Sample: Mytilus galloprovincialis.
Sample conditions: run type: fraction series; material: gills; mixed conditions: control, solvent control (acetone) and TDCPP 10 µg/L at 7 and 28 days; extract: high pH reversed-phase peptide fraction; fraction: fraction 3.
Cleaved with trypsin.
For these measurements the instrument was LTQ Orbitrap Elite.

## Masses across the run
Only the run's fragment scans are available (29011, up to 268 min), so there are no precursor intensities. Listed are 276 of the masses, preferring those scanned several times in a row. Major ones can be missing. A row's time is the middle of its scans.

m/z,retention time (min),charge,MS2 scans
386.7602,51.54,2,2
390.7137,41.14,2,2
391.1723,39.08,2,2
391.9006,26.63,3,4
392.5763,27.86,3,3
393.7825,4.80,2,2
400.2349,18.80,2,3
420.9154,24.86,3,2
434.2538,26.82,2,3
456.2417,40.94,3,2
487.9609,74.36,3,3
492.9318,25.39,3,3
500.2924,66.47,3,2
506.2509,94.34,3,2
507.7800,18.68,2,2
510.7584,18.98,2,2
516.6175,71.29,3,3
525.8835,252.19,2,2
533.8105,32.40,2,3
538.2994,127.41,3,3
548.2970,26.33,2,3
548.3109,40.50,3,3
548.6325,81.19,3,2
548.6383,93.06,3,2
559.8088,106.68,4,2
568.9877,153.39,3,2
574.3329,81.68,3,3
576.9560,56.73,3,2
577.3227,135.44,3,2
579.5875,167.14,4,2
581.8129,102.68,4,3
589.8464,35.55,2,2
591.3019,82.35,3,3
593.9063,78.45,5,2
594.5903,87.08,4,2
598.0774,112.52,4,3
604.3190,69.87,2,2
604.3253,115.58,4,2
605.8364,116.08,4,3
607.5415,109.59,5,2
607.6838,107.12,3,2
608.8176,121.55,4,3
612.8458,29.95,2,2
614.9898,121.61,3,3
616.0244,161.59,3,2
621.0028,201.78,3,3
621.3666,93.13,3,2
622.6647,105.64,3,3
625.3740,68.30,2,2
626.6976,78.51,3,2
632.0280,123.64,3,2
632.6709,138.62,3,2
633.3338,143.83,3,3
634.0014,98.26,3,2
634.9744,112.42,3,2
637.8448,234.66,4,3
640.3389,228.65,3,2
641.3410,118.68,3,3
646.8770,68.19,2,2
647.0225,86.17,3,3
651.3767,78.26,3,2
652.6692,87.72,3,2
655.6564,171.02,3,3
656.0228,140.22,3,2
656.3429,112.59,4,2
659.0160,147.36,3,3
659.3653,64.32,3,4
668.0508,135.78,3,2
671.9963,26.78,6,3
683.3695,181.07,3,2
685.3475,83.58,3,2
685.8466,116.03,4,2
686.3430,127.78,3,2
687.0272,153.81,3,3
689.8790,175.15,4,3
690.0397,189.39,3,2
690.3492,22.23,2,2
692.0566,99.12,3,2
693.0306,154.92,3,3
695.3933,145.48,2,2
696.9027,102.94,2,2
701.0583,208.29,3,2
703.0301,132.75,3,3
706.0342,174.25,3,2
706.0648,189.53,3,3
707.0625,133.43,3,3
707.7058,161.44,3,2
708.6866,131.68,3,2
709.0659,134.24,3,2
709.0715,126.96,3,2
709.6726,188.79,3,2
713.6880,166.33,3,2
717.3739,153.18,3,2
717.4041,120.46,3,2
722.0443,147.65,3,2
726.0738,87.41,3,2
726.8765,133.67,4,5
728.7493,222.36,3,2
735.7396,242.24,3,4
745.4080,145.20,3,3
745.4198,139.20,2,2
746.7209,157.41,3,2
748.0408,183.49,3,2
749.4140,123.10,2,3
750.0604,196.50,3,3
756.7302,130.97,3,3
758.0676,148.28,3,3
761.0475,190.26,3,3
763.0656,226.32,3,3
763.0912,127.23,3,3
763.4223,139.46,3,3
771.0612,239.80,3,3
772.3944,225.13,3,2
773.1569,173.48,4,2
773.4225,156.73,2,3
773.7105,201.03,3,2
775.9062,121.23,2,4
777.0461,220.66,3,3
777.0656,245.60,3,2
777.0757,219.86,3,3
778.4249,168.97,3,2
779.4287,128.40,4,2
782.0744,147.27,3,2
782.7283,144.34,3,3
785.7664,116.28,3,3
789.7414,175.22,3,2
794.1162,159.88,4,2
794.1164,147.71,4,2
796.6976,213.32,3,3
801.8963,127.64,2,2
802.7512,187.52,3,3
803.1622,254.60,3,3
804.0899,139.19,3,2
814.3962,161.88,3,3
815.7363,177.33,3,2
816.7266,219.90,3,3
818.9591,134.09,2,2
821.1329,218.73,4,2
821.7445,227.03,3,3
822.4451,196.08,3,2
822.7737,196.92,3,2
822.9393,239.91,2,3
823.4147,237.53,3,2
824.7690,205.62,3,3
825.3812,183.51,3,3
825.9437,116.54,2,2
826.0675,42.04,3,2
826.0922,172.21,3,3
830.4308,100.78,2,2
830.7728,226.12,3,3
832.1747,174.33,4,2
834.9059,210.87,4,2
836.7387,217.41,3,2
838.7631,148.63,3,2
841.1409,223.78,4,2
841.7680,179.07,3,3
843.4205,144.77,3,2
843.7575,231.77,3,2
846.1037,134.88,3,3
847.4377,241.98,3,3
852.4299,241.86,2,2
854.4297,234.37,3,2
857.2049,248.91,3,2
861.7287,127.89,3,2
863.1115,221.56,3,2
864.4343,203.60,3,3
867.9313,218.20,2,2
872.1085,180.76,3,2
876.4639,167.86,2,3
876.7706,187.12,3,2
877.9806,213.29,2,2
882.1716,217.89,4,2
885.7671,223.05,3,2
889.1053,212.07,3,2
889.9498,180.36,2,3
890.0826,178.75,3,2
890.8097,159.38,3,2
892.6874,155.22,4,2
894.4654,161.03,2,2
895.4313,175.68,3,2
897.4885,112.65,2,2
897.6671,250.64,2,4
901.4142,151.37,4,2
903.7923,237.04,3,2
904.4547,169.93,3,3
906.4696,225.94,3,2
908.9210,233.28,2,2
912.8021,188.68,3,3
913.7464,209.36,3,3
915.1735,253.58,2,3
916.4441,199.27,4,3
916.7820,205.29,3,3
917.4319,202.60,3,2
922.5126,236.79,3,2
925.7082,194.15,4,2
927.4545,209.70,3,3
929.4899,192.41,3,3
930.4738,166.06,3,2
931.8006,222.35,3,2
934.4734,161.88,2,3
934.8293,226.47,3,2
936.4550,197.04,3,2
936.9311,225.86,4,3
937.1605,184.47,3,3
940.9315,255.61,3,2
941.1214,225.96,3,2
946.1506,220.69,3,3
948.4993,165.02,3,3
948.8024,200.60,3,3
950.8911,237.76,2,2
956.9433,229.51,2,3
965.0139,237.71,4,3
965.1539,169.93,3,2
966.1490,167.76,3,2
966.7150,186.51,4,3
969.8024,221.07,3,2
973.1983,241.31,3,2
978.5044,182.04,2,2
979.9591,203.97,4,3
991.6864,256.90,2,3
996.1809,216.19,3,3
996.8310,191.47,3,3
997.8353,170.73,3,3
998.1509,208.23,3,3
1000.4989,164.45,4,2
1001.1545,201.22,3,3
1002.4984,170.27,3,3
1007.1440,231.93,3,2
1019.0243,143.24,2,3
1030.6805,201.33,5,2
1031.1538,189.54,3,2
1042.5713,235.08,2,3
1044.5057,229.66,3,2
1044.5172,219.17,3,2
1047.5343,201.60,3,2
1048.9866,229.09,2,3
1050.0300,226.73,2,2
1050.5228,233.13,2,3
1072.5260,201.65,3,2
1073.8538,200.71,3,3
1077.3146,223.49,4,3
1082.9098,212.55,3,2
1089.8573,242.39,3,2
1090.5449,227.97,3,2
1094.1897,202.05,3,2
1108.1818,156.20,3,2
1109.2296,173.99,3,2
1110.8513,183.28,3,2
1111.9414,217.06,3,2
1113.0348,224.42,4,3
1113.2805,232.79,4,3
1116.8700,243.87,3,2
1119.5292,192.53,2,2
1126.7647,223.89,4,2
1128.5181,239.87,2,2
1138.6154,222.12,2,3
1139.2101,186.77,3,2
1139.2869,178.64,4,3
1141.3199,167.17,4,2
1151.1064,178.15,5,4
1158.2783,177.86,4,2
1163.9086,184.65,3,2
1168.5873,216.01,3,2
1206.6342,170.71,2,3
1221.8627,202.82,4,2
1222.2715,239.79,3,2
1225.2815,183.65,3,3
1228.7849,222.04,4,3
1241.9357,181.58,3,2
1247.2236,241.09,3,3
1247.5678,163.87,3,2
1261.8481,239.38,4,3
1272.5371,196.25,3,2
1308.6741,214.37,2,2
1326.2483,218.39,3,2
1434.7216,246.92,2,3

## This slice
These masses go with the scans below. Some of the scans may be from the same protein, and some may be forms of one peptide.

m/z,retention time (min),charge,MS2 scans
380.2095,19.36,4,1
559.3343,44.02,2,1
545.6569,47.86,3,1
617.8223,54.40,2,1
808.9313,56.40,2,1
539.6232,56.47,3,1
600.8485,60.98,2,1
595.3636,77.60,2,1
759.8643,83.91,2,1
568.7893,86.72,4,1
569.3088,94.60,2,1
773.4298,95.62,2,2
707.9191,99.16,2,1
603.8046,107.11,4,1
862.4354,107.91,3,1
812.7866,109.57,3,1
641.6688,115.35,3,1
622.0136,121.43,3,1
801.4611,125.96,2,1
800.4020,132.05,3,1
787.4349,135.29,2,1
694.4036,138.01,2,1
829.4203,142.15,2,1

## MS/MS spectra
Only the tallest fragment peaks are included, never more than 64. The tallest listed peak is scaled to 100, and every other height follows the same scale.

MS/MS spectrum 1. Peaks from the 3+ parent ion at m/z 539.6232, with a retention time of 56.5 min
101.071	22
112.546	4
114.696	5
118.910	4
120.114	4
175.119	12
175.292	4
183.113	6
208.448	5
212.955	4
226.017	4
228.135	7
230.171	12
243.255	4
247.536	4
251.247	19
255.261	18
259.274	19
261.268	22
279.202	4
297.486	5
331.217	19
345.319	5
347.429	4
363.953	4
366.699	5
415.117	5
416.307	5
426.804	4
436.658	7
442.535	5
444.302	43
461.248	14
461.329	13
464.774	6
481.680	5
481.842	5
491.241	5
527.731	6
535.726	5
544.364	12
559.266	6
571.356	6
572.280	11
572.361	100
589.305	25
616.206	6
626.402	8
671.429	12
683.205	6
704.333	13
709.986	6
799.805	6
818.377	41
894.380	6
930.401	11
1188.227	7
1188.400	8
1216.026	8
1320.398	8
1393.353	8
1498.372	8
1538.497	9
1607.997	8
Ion assignments: b3 at 572.361; b2 at 444.302; y7 at 818.377; y5 at 589.305; imm. Q at 101.071; b1 at 331.217; y4 at 461.248; y6 at 704.333; tag ion at 230.171; b4 at 671.429; a3 at 544.364; y1 at 175.119; y5-NH3 at 572.280; internal QV at 228.135; a2 at 416.307
First choice: (tmt)-TLQVQNDQASQR, probability 99%

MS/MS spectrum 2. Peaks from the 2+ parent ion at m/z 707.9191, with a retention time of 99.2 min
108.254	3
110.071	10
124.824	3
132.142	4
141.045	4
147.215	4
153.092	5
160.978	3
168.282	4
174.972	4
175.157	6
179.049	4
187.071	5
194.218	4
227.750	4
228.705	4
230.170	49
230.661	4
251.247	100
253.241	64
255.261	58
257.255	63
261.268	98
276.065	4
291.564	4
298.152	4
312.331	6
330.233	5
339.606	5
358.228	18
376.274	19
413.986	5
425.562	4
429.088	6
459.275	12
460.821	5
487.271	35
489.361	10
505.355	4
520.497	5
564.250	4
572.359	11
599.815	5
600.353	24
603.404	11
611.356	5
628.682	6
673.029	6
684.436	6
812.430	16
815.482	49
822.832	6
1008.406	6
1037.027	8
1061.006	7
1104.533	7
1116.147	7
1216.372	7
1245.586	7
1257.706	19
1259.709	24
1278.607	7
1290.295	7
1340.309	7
Ion assignments: tag ion at 230.170; y5 at 815.482; b2 at 487.271; b3 at 600.353; y1 at 376.274; b1 at 358.228; b5 at 812.430; a2 at 459.275; y3 at 603.404; a3 at 572.359; y2 at 489.361; a1 at 330.233
First choice: (tmt)-QELPDNLK(tmt), probability 98%

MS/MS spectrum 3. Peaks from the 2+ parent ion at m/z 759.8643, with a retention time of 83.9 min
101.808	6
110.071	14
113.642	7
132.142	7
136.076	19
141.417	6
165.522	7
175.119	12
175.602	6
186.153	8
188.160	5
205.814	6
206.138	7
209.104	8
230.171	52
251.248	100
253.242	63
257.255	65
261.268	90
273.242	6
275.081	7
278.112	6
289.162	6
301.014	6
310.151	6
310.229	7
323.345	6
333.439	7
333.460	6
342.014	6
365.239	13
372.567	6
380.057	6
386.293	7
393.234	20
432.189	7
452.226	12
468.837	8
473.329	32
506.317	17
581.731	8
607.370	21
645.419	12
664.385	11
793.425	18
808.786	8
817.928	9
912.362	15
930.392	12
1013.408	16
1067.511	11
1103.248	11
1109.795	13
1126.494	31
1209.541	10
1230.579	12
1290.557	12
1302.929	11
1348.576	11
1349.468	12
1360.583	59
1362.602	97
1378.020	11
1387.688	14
Ion assignments: tag ion at 230.171; y10 at 1126.494; b3 at 607.370; b1 at 393.234; imm. Y at 136.076; b5 at 793.425; b2 at 506.317; y9 at 1013.408; y8 at 912.362; a1 at 365.239; y4 at 452.226; y1 at 175.119; b8 at 1230.579; b7 at 1067.511; b4 at 664.385; y3 at 289.162; internal YGG at 278.112
First choice: (tmt)-YLTGEC(cam)NYGGR, probability 99%

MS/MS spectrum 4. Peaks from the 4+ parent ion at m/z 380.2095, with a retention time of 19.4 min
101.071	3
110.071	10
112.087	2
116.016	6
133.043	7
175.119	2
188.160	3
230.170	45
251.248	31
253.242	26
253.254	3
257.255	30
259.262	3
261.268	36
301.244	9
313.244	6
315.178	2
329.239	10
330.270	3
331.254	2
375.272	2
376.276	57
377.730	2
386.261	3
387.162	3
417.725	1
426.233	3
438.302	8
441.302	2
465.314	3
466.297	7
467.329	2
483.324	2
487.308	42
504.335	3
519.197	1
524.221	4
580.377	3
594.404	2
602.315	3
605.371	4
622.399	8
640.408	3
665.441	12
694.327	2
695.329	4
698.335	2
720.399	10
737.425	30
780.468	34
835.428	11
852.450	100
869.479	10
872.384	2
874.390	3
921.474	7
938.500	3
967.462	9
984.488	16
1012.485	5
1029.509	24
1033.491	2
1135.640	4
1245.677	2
Ion assignments: b5 at 852.450; y1 at 376.276; tag ion at 230.170; y2-NH3 at 487.308; b4 at 737.425; a6 at 984.488; b5-NH3 at 835.428; imm. H at 110.071; b1 at 329.239; b4-NH3 at 720.399; a1 at 301.244; a2 at 438.302; b3 at 622.399; imm. C(cam) at 133.043; b2 at 466.297; b6 at 1012.485; internal HRDD at 524.221; b3-NH3 at 605.371; internal RDD at 387.162; imm. Q at 101.071; y2 at 504.335; y6-NH3 at 1033.491; imm. R-NH3 at 112.087; a3 at 594.404; b5-H2O^2 at 417.725
First choice: (tmt)-VHRDDC(cam)QK(tmt) selected as M+2, probability 99%

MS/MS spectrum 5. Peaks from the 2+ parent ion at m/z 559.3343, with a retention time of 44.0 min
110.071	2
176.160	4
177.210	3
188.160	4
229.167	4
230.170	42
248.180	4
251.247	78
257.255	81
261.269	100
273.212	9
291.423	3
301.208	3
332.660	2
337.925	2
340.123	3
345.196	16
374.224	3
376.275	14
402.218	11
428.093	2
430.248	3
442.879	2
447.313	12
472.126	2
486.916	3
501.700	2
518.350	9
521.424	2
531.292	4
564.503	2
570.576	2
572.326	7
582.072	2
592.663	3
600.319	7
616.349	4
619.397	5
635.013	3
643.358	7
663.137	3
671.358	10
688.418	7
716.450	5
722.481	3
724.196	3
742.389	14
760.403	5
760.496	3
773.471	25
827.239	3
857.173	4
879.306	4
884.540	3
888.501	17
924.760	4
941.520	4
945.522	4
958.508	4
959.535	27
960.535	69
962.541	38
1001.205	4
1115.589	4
Ion assignments: tag ion at 230.170; y6 at 773.471; b1 at 345.196; y1 at 376.275; b6 at 742.389; y2 at 447.313; b2 at 402.218; b5 at 671.358; y3 at 518.350; b4 at 600.319; a4 at 572.326; a5 at 643.358; y4 at 619.397; y5 at 716.450; a2 at 374.224
First choice: (tmt)-DGPTAAK(tmt), probability 99%

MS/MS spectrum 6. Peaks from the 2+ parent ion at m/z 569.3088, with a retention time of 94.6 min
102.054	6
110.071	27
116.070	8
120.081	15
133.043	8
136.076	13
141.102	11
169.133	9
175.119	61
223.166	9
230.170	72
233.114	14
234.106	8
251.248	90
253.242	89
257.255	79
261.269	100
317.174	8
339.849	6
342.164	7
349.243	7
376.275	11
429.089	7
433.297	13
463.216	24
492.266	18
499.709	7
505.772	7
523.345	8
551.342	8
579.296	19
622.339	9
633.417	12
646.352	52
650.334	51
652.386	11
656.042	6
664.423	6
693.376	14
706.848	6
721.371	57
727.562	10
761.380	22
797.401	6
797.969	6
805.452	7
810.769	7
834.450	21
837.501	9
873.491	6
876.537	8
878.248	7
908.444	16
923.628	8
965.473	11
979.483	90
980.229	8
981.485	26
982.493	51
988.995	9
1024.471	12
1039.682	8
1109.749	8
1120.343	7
Ion assignments: tag ion at 230.170; y1 at 175.119; b5 at 721.371; y6 at 646.352; b4 at 650.334; y7 at 761.380; b6 at 834.450; b3 at 579.296; b2 at 492.266; imm. F at 120.081; a5 at 693.376; a4 at 622.339; a1 at 349.243; imm. E at 102.054
First choice: (tmt)-FDSAALER, probability 99%

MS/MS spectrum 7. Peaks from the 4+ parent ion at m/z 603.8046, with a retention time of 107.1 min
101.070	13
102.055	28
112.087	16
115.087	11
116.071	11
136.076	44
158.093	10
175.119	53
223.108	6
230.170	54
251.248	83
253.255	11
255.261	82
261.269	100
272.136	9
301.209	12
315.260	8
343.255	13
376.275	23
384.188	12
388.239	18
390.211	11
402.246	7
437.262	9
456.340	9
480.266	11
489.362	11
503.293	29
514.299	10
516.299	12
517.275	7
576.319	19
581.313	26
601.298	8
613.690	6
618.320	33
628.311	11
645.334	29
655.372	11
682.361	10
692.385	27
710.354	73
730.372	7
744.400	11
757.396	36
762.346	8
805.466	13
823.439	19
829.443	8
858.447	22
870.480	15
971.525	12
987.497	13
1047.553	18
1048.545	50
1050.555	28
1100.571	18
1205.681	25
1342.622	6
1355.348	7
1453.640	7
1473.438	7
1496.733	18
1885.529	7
Ion assignments: tag ion at 230.170; y1 at 175.119; imm. Y at 136.076; y6-NH3 at 757.396; y5 at 618.320; y4 at 503.293; imm. E at 102.055; y12 at 1496.733; y9-NH3 at 1100.571; b2 at 388.239; imm. R-NH3 at 112.087; y7-NH3 at 870.480; imm. Q at 101.070; b3 at 516.299; b1 at 301.209; y8-NH3 at 971.525; y3 at 390.211; b4-NH3 at 655.372; y1-NH3 at 158.093; y2-NH3 at 272.136; y5-NH3 at 601.298
First choice: (tmt)-ASQREDSYEETIRDLTNR, probability 90%

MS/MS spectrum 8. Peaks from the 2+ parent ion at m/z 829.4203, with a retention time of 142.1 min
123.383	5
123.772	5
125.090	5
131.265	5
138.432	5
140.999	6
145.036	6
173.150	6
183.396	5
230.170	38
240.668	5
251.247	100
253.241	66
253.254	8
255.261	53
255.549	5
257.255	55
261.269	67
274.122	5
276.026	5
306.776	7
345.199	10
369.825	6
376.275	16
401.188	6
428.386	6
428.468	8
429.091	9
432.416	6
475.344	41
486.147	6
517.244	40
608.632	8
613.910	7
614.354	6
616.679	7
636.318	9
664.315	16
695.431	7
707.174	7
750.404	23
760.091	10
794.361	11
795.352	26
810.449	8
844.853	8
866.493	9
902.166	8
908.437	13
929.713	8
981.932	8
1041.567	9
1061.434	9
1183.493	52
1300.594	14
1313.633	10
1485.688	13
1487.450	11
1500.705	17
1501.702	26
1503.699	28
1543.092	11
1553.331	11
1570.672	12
Ion assignments: b8 at 1183.493; y2 at 475.344; b3 at 517.244; tag ion at 230.170; b5 at 795.352; y4 at 750.404; y1 at 376.275; b4 at 664.315; b6 at 908.437; b1 at 345.199; y9 at 1313.633; a4 at 636.318
First choice: (tmt)-DGDFMLC(cam)DVK(tmt), probability 99%

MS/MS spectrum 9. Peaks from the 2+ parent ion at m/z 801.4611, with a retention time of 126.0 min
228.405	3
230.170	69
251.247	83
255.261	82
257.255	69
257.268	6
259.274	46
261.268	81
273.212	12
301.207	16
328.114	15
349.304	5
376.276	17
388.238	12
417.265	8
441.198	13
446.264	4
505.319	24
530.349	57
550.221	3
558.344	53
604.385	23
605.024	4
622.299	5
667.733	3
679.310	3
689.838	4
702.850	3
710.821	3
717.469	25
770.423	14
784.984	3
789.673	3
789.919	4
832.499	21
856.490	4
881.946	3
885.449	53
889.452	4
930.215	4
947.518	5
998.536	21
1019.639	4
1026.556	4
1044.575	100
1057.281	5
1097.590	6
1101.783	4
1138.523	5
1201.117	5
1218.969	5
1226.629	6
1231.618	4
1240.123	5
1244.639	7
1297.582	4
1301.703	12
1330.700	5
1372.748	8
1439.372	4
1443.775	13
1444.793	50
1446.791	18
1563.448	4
Ion assignments: y7 at 1044.575; tag ion at 230.170; a4 at 530.349; b4 at 558.344; b7 at 885.449; y4 at 717.469; y2 at 505.319; y3 at 604.385; y5 at 832.499; b8 at 998.536; y1 at 376.276; b1 at 301.207; internal PDD at 328.114; b6 at 770.423; internal IPDD at 441.198; a1 at 273.212; y10 at 1301.703; b2 at 388.238; a3 at 417.265; b9 at 1097.590; y6 at 947.518; y7-H2O at 1026.556
First choice: (tmt)-ASGIPDDLVEK(tmt), probability 99%

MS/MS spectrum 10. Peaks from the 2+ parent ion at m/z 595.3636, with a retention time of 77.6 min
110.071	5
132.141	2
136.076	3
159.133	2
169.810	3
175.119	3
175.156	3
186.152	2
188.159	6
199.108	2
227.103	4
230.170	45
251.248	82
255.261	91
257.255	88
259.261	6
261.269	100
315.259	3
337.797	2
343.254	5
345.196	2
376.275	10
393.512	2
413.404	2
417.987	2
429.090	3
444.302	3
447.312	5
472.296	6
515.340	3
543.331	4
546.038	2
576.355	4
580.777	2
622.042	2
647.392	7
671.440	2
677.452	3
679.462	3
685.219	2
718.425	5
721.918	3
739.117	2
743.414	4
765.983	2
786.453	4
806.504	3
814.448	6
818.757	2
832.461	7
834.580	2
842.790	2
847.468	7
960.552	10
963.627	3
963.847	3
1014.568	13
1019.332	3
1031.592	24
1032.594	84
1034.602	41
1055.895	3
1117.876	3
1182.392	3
Ion assignments: tag ion at 230.170; y1 at 376.275; y4 at 647.392; y6 at 847.468; b6 at 814.448; b2 at 472.296; y2 at 447.312; y5 at 718.425; b1 at 343.254; b5 at 743.414; b3 at 543.331; a6 at 786.453; y3 at 576.355; a3 at 515.340; a1 at 315.259; a2 at 444.302
First choice: (tmt)-LEAAEAK(tmt), probability 90%

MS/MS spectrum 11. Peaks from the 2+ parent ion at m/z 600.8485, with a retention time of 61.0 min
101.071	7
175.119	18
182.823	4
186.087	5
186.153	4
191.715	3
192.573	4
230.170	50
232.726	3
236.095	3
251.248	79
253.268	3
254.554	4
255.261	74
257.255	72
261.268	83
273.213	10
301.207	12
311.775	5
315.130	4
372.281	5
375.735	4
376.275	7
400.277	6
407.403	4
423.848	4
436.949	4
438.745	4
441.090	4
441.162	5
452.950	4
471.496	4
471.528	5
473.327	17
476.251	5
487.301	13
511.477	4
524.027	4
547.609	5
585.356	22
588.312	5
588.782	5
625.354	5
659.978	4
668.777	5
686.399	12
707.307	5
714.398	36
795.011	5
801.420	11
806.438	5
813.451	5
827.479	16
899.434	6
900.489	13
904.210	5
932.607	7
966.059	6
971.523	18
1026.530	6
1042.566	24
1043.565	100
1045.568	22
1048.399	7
Ion assignments: tag ion at 230.170; b5 at 714.398; b4 at 585.356; y1 at 175.119; b6 at 827.479; y8 at 900.489; y4 at 487.301; b1 at 301.207; a5 at 686.399; y7 at 801.420; a1 at 273.213; imm. Q at 101.071; b2 at 400.277; a2 at 372.281
First choice: (tmt)-AVGQELQAR, probability 99%

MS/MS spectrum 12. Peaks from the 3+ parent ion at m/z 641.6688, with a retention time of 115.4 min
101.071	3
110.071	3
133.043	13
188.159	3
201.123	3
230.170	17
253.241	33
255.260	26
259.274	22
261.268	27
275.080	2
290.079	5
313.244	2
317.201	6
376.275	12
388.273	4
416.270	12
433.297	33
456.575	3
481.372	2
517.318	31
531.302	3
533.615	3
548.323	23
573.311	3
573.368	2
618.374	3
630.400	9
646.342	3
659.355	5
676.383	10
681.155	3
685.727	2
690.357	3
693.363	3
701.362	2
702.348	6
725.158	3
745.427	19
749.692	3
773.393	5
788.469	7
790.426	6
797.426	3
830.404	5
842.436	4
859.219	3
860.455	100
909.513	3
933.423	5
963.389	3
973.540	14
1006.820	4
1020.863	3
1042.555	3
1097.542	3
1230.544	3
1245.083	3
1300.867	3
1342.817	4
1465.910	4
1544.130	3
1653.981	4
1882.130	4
Ion assignments: b6 at 860.455; y2 at 433.297; b3 at 517.318; y3 at 548.323; b5 at 745.427; tag ion at 230.170; b7 at 973.540; imm. C(cam) at 133.043; b2 at 416.270; y1 at 376.275; y4 at 676.383; b4 at 630.400; b1 at 317.201; y5 at 790.426; y5-NH3 at 773.393; y4-NH3 at 659.355; y6-NH3 at 933.423; a2 at 388.273; y3-NH3 at 531.302; internal VT at 201.123; imm. Q at 101.071; internal C(cam)N at 275.080
First choice: (tmt)-SVTIDDIC(cam)NQN(deam)GK(tmt), probability 99%

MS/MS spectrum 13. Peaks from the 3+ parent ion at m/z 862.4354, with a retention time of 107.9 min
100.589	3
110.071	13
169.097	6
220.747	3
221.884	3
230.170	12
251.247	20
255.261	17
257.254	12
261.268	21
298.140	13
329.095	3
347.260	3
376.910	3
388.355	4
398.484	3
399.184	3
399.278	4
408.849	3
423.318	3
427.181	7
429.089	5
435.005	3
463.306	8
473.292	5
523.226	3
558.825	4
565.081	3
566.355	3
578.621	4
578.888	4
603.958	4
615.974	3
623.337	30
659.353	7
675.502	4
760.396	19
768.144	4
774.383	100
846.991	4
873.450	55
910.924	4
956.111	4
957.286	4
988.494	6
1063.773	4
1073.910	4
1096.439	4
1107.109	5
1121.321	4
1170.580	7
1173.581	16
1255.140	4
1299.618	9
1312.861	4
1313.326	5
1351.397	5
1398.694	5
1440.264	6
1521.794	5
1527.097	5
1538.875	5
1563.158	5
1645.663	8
Ion assignments: b6 at 774.383; b7 at 873.450; y3 at 623.337; y4 at 760.396; y9 at 1173.581; imm. H at 110.071; internal PAE at 298.140; tag ion at 230.170; b11 at 1299.618; y2 at 463.306; internal PAEE at 427.181; b10 at 1170.580; b5 at 659.353; internal PA at 169.097; y6 at 988.494; y11-NH3 at 1398.694; b3 at 473.292
First choice: (tmt)-AATGEDVPAEELGGADLHC(cam)SK(tmt), probability 99%

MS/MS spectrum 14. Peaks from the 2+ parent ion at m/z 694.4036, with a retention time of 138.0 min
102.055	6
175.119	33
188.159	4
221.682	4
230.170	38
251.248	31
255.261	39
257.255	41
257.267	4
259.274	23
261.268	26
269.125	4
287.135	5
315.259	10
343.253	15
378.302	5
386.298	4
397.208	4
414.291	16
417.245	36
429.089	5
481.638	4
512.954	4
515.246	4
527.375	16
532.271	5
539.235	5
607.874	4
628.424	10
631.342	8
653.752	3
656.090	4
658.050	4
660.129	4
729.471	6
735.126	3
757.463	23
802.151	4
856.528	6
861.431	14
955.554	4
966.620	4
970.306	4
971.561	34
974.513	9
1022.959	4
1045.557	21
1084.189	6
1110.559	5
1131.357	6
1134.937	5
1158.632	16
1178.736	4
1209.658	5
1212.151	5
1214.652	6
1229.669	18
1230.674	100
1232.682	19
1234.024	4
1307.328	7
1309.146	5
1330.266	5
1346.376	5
Ion assignments: tag ion at 230.170; y3 at 417.245; b7 at 971.561; y1 at 175.119; b5 at 757.463; y9 at 1045.557; b3 at 527.375; b2 at 414.291; b1 at 343.253; y7 at 861.431; b4 at 628.424; a1 at 315.259; y8 at 974.513; y5 at 631.342; b6 at 856.528; a5 at 729.471; imm. E at 102.055; y2-NH3 at 287.135; y4 at 532.271; y4-NH3 at 515.246; a2 at 386.298
First choice: (tmt)-LAITEVDLER, probability 99%

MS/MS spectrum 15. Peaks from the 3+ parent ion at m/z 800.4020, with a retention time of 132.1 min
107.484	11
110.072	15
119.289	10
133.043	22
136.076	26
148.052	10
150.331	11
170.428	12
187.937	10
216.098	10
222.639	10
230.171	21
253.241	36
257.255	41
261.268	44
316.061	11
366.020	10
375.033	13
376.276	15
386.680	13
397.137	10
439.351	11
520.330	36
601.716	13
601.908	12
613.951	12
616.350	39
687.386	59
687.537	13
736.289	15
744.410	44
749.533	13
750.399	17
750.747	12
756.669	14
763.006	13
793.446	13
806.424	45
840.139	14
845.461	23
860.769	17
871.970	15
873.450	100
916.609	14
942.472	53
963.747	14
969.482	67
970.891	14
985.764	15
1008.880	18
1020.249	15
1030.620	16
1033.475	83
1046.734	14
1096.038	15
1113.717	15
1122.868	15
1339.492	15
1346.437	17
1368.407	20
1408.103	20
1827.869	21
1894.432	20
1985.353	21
Ion assignments: b7 at 873.450; b8 at 1033.475; y7 at 969.482; b5 at 687.386; y6 at 806.424; b6 at 744.410; b4 at 616.350; y3 at 520.330; imm. Y at 136.076; a7 at 845.461; imm. C(cam) at 133.043; tag ion at 230.171; y1 at 376.276
First choice: (tmt)-DLSAAGEC(cam)VGAGIYGNDGSK(tmt), probability 90%

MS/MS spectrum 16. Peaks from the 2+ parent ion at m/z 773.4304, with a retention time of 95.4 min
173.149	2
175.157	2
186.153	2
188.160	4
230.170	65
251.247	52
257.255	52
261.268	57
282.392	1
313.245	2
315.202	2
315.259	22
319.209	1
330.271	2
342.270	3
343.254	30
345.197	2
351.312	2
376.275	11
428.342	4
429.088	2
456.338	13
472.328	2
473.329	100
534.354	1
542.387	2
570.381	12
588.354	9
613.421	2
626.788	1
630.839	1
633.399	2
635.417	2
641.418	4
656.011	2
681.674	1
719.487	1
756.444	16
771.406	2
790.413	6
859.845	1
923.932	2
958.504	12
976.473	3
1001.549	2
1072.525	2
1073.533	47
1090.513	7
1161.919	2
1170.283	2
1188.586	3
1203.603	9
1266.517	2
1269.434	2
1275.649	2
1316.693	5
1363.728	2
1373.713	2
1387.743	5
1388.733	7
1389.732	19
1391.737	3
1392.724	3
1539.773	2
Ion assignments: y2 at 473.329; tag ion at 230.170; b8 at 1073.533; b1 at 343.254; a1 at 315.259; b5 at 756.444; b2 at 456.338; b7 at 958.504; b3 at 570.381; y1 at 376.275; y9 at 1203.603; y3 at 588.354; y8 at 1090.513; y5 at 790.413; b4 at 641.418; a2 at 428.342; y7 at 976.473; a4 at 613.421; a3 at 542.387
First choice: (tmt)-IINADSDDPK(tmt), probability 99%

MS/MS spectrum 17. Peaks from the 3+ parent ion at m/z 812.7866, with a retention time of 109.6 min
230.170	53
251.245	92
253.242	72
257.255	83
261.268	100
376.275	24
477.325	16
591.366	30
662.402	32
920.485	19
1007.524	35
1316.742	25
Ion assignments: tag ion at 230.170; y7 at 1007.524; y4 at 662.402; y3 at 591.366; b7 at 1316.742; y1 at 376.275; y6 at 920.485; y2 at 477.325
First choice: (tmt)-LK(tmt)ETQEELSEEANTK(tmt), probability 99%

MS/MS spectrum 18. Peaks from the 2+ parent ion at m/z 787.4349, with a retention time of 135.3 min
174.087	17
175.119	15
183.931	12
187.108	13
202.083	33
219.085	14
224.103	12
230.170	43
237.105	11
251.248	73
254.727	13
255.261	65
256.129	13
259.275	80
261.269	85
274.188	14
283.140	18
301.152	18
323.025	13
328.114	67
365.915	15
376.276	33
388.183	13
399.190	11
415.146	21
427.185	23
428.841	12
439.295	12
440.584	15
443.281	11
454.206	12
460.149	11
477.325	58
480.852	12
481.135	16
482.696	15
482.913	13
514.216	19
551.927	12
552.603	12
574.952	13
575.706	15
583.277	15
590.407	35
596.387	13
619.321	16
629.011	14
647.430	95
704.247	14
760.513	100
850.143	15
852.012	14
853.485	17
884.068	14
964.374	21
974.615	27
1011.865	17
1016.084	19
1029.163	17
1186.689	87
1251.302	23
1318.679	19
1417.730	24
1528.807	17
Ion assignments: y5 at 760.513; y4 at 647.430; y9 at 1186.689; internal PDD at 328.114; y2 at 477.325; tag ion at 230.170; y3 at 590.407; b2 at 202.083; y1 at 376.276; y7 at 974.615; internal PDDV at 427.185; internal SPDD at 415.146; b3-H2O at 283.140; b3 at 301.152; a2 at 174.087; b4 at 388.183; internal VSPD at 399.190
First choice: NSVSPDDVLGLTK(tmt), probability 99%

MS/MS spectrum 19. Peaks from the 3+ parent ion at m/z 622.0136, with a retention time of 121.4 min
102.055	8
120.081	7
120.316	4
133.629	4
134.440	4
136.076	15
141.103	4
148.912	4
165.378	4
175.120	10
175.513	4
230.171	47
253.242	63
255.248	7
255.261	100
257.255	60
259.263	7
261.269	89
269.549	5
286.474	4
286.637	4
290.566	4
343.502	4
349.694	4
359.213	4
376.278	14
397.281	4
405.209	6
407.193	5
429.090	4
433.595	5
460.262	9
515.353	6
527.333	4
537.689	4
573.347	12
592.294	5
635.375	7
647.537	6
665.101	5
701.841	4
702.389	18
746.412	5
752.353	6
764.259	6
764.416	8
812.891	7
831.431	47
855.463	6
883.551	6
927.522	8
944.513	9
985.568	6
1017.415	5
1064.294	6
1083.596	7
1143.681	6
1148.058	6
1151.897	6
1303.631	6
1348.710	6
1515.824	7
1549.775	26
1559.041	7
Ion assignments: b5 at 831.431; tag ion at 230.171; b4 at 702.389; y1 at 376.278; b3 at 573.347; b6 at 944.513; b2 at 460.262; y4 at 764.416; imm. E at 102.055; y3 at 635.375; b7-NH3 at 1083.596; y4-H2O at 746.412; b1 at 359.213
First choice: (tmt)-ETLEELREQMK(tmt), probability 99%

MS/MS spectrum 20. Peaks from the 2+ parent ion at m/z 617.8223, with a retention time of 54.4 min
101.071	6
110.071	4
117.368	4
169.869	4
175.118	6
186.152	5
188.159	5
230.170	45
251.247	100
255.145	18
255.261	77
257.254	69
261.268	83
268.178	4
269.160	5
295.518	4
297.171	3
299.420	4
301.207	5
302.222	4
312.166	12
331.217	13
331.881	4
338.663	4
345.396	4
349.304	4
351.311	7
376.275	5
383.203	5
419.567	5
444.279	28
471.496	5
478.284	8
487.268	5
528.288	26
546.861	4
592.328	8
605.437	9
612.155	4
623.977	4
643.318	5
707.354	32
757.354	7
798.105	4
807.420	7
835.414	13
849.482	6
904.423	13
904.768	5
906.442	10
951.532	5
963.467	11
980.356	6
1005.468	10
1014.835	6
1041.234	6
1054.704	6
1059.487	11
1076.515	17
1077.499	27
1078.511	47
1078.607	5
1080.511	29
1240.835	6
Ion assignments: tag ion at 230.170; b4 at 707.354; y5 at 528.288; y2-NH3 at 255.145; b1 at 331.217; y8 at 904.423; b5 at 835.414; y3-NH3 at 312.166; b7 at 963.467; b6 at 906.442; b2 at 478.284; b3 at 592.328; y7 at 757.354; a5 at 807.420; y1 at 175.118; imm. Q at 101.071; y6 at 643.318; y4-NH3 at 383.203
First choice: (tmt)-TFNDQAGPR, probability 99%

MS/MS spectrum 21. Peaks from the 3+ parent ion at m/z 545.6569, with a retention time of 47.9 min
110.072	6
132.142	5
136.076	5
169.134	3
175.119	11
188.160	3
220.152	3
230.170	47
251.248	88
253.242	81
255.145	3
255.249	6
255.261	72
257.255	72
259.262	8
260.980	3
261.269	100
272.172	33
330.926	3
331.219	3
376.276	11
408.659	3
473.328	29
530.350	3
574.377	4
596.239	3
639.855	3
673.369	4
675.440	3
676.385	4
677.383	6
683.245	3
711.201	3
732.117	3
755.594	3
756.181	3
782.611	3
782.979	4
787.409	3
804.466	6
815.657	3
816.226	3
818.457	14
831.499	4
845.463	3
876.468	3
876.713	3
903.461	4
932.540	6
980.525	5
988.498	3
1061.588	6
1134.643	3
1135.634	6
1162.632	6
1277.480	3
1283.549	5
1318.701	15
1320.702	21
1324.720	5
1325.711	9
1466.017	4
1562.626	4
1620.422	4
Ion assignments: tag ion at 230.170; y2 at 473.328; y1 at 376.276; b4 at 932.540; y5 at 804.466; b5 at 1061.588; b6 at 1162.632; y3 at 574.377; b3 at 831.499; a1 at 331.219; a6 at 1134.643
First choice: (tmt)-EK(tmt)DTETPK(tmt), probability 90%

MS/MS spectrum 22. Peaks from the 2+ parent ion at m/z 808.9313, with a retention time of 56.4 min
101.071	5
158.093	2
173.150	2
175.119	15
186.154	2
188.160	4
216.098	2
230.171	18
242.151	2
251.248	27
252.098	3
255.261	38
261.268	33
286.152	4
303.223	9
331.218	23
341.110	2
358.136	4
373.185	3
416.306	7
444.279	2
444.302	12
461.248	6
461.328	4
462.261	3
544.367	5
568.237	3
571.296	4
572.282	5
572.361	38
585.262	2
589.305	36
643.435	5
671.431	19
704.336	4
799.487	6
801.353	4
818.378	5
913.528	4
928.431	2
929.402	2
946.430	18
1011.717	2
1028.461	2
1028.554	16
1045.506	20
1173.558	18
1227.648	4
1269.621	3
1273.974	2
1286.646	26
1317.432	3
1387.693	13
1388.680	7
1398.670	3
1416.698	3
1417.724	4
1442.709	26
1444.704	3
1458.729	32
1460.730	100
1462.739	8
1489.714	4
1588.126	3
Same neutral mass as scan 1, at another charge and at about the same time. Shared peaks include that scan's b2, b3, b4, y1, y4, y5, y6 and y7.
Ion assignments: b3 at 572.361; y5 at 589.305; y11 at 1286.646; b1 at 331.218; y9 at 1045.506; b4 at 671.431; tag ion at 230.171; y10 at 1173.558; y8 at 946.430; b7 at 1028.554; y1 at 175.119; b2 at 444.302; a1 at 303.223; a2 at 416.306; y4 at 461.248; b5 at 799.487; y7 at 818.378; y5-NH3 at 572.282; imm. Q at 101.071; a3 at 544.367; a4 at 643.435; y6 at 704.336; internal QND at 358.136; y7-NH3 at 801.353; y5-H2O at 571.296; y2-NH3 at 286.152; b9 at 1227.648; b6 at 913.528; y3-NH3 at 373.185; y11-NH3 at 1269.621; internal SQ at 216.098; internal LQ at 242.151; y8-NH3 at 929.402; y9-NH3 at 1028.461; y8-H2O at 928.431; y1-NH3 at 158.093
First choice: (tmt)-TLQVQNDQASQR, probability 99%

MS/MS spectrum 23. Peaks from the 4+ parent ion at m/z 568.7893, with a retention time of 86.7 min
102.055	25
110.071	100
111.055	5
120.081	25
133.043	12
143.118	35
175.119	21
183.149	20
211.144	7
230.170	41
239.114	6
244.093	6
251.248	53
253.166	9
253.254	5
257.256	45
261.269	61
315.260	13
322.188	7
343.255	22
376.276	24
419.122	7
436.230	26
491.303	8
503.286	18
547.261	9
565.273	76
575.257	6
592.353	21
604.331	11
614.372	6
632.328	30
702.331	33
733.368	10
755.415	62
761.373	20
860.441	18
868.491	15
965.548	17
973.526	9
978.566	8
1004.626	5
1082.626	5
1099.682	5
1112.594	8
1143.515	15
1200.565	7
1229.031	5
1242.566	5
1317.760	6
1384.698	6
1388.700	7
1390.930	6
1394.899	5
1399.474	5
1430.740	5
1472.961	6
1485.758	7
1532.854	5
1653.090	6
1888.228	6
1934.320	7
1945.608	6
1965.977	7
Ion assignments: imm. H at 110.071; y4 at 565.273; tag ion at 230.170; y5 at 702.331; b3 at 632.328; y3 at 436.230; imm. E at 102.055; imm. F at 120.081; b1 at 343.255; y1 at 175.119; b4 at 761.373; b5 at 860.441; b2 at 503.286; y9 at 1143.515; a1 at 315.260; imm. C(cam) at 133.043; a3 at 604.331; b6 at 973.526; y4-H2O at 547.261; b7-NH3 at 1112.594; internal C(cam)EE at 419.122; y2 at 322.188; internal EN at 244.093; internal TH at 239.114
First choice: (tmt)-IC(cam)EEVIRPENTHENFR, probability 99%

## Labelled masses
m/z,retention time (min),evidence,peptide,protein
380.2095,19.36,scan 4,(tmt)-VHRDDC(cam)QK(tmt) selected as M+2,Myosin heavy chain (A0A8B6F4D6)
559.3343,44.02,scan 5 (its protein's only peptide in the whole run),(tmt)-DGPTAAK(tmt),PARP-type domain-containing protein (A0A8B6FDX7) (rests on one peptide)
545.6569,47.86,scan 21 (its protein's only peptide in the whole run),(tmt)-EK(tmt)DTETPK(tmt),C2H2-type domain-containing protein (A0A8B6CPA9) (rests on one peptide)
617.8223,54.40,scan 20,(tmt)-TFNDQAGPR,Dynein axonemal heavy chain 7 (A0A8B6GAC6)
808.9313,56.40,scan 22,(tmt)-TLQVQNDQASQR,Tropomyosin (P91958)
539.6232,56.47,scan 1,(tmt)-TLQVQNDQASQR,Tropomyosin (P91958)
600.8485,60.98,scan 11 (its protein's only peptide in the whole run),(tmt)-AVGQELQAR,Carboxypeptidase PM20D1 (A0A8B6H5C0) (rests on one peptide)
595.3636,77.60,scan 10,(tmt)-LEAAEAK(tmt),Tropomyosin (P91958)
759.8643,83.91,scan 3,(tmt)-YLTGEC(cam)NYGGR,Dynein axonemal heavy chain 7 (A0A8B6GAC6)
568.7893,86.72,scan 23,(tmt)-IC(cam)EEVIRPENTHENFR,Dynein axonemal heavy chain 7 (A0A8B6GAC6)
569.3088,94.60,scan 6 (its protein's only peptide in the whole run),(tmt)-FDSAALER,ATPase family AAA domain-containing protein 3A/B (A0A8B6EWB3) (rests on one peptide)
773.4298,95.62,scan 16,(tmt)-IINADSDDPK(tmt),26S proteasome regulatory subunit 7 (A0A8B6D816)
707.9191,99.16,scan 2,(tmt)-QELPDNLK(tmt),Dynein axonemal heavy chain 7 (A0A8B6GAC6)
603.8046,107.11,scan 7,(tmt)-ASQREDSYEETIRDLTNR,Tropomyosin (P91958)
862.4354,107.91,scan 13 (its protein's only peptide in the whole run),(tmt)-AATGEDVPAEELGGADLHC(cam)SK(tmt),methylcrotonoyl-CoA carboxylase (A0A8B6HAN5) (rests on one peptide)
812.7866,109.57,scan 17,(tmt)-LK(tmt)ETQEELSEEANTK(tmt),RNA-binding protein Luc7-like 2 (A0A8B6HBZ9)
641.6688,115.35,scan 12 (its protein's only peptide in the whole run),(tmt)-SVTIDDIC(cam)NQN(deam)GK(tmt),Uncharacterized protein (A0A8B6EUQ5) (rests on one peptide)
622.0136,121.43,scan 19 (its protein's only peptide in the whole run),(tmt)-ETLEELREQMK(tmt),Uncharacterized protein (A0A8B6E213) (rests on one peptide)
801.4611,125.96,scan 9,(tmt)-ASGIPDDLVEK(tmt),Uncharacterized protein (A0A8B6BMA1)
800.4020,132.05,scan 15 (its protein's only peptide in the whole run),(tmt)-DLSAAGEC(cam)VGAGIYGNDGSK(tmt),Profilin (A0A8B6CHE6) (rests on one peptide)
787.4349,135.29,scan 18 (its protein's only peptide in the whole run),NSVSPDDVLGLTK(tmt),GMP phosphodiesterase delta subunit domain-containing protein (A0A8B6DU03) (rests on one peptide)
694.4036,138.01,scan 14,(tmt)-LAITEVDLER,Tropomyosin (P91958)
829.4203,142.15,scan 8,(tmt)-DGDFMLC(cam)DVK(tmt),Uncharacterized protein (A0A8B6BMA1)

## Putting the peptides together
- Scans 1, 7, 10, 14 and 22: 4 peptides of Tropomyosin (P91958). These scans cover residues 169-178, 183-189 and 206-231 of its 284 residues.
- Scans 2, 3, 20 and 23: 4 peptides of Dynein axonemal heavy chain 7 (MGAL_10B059751, A0A8B6GAC6). These scans cover residues 116-124, 739-746, 2800-2815 and 2933-2943 of its 3324 residues.
- Scans 8 and 9: 2 peptides of Uncharacterized protein (MGAL_10B091240, A0A8B6BMA1). These scans cover residues 24-34 and 47-56 of its 140 residues.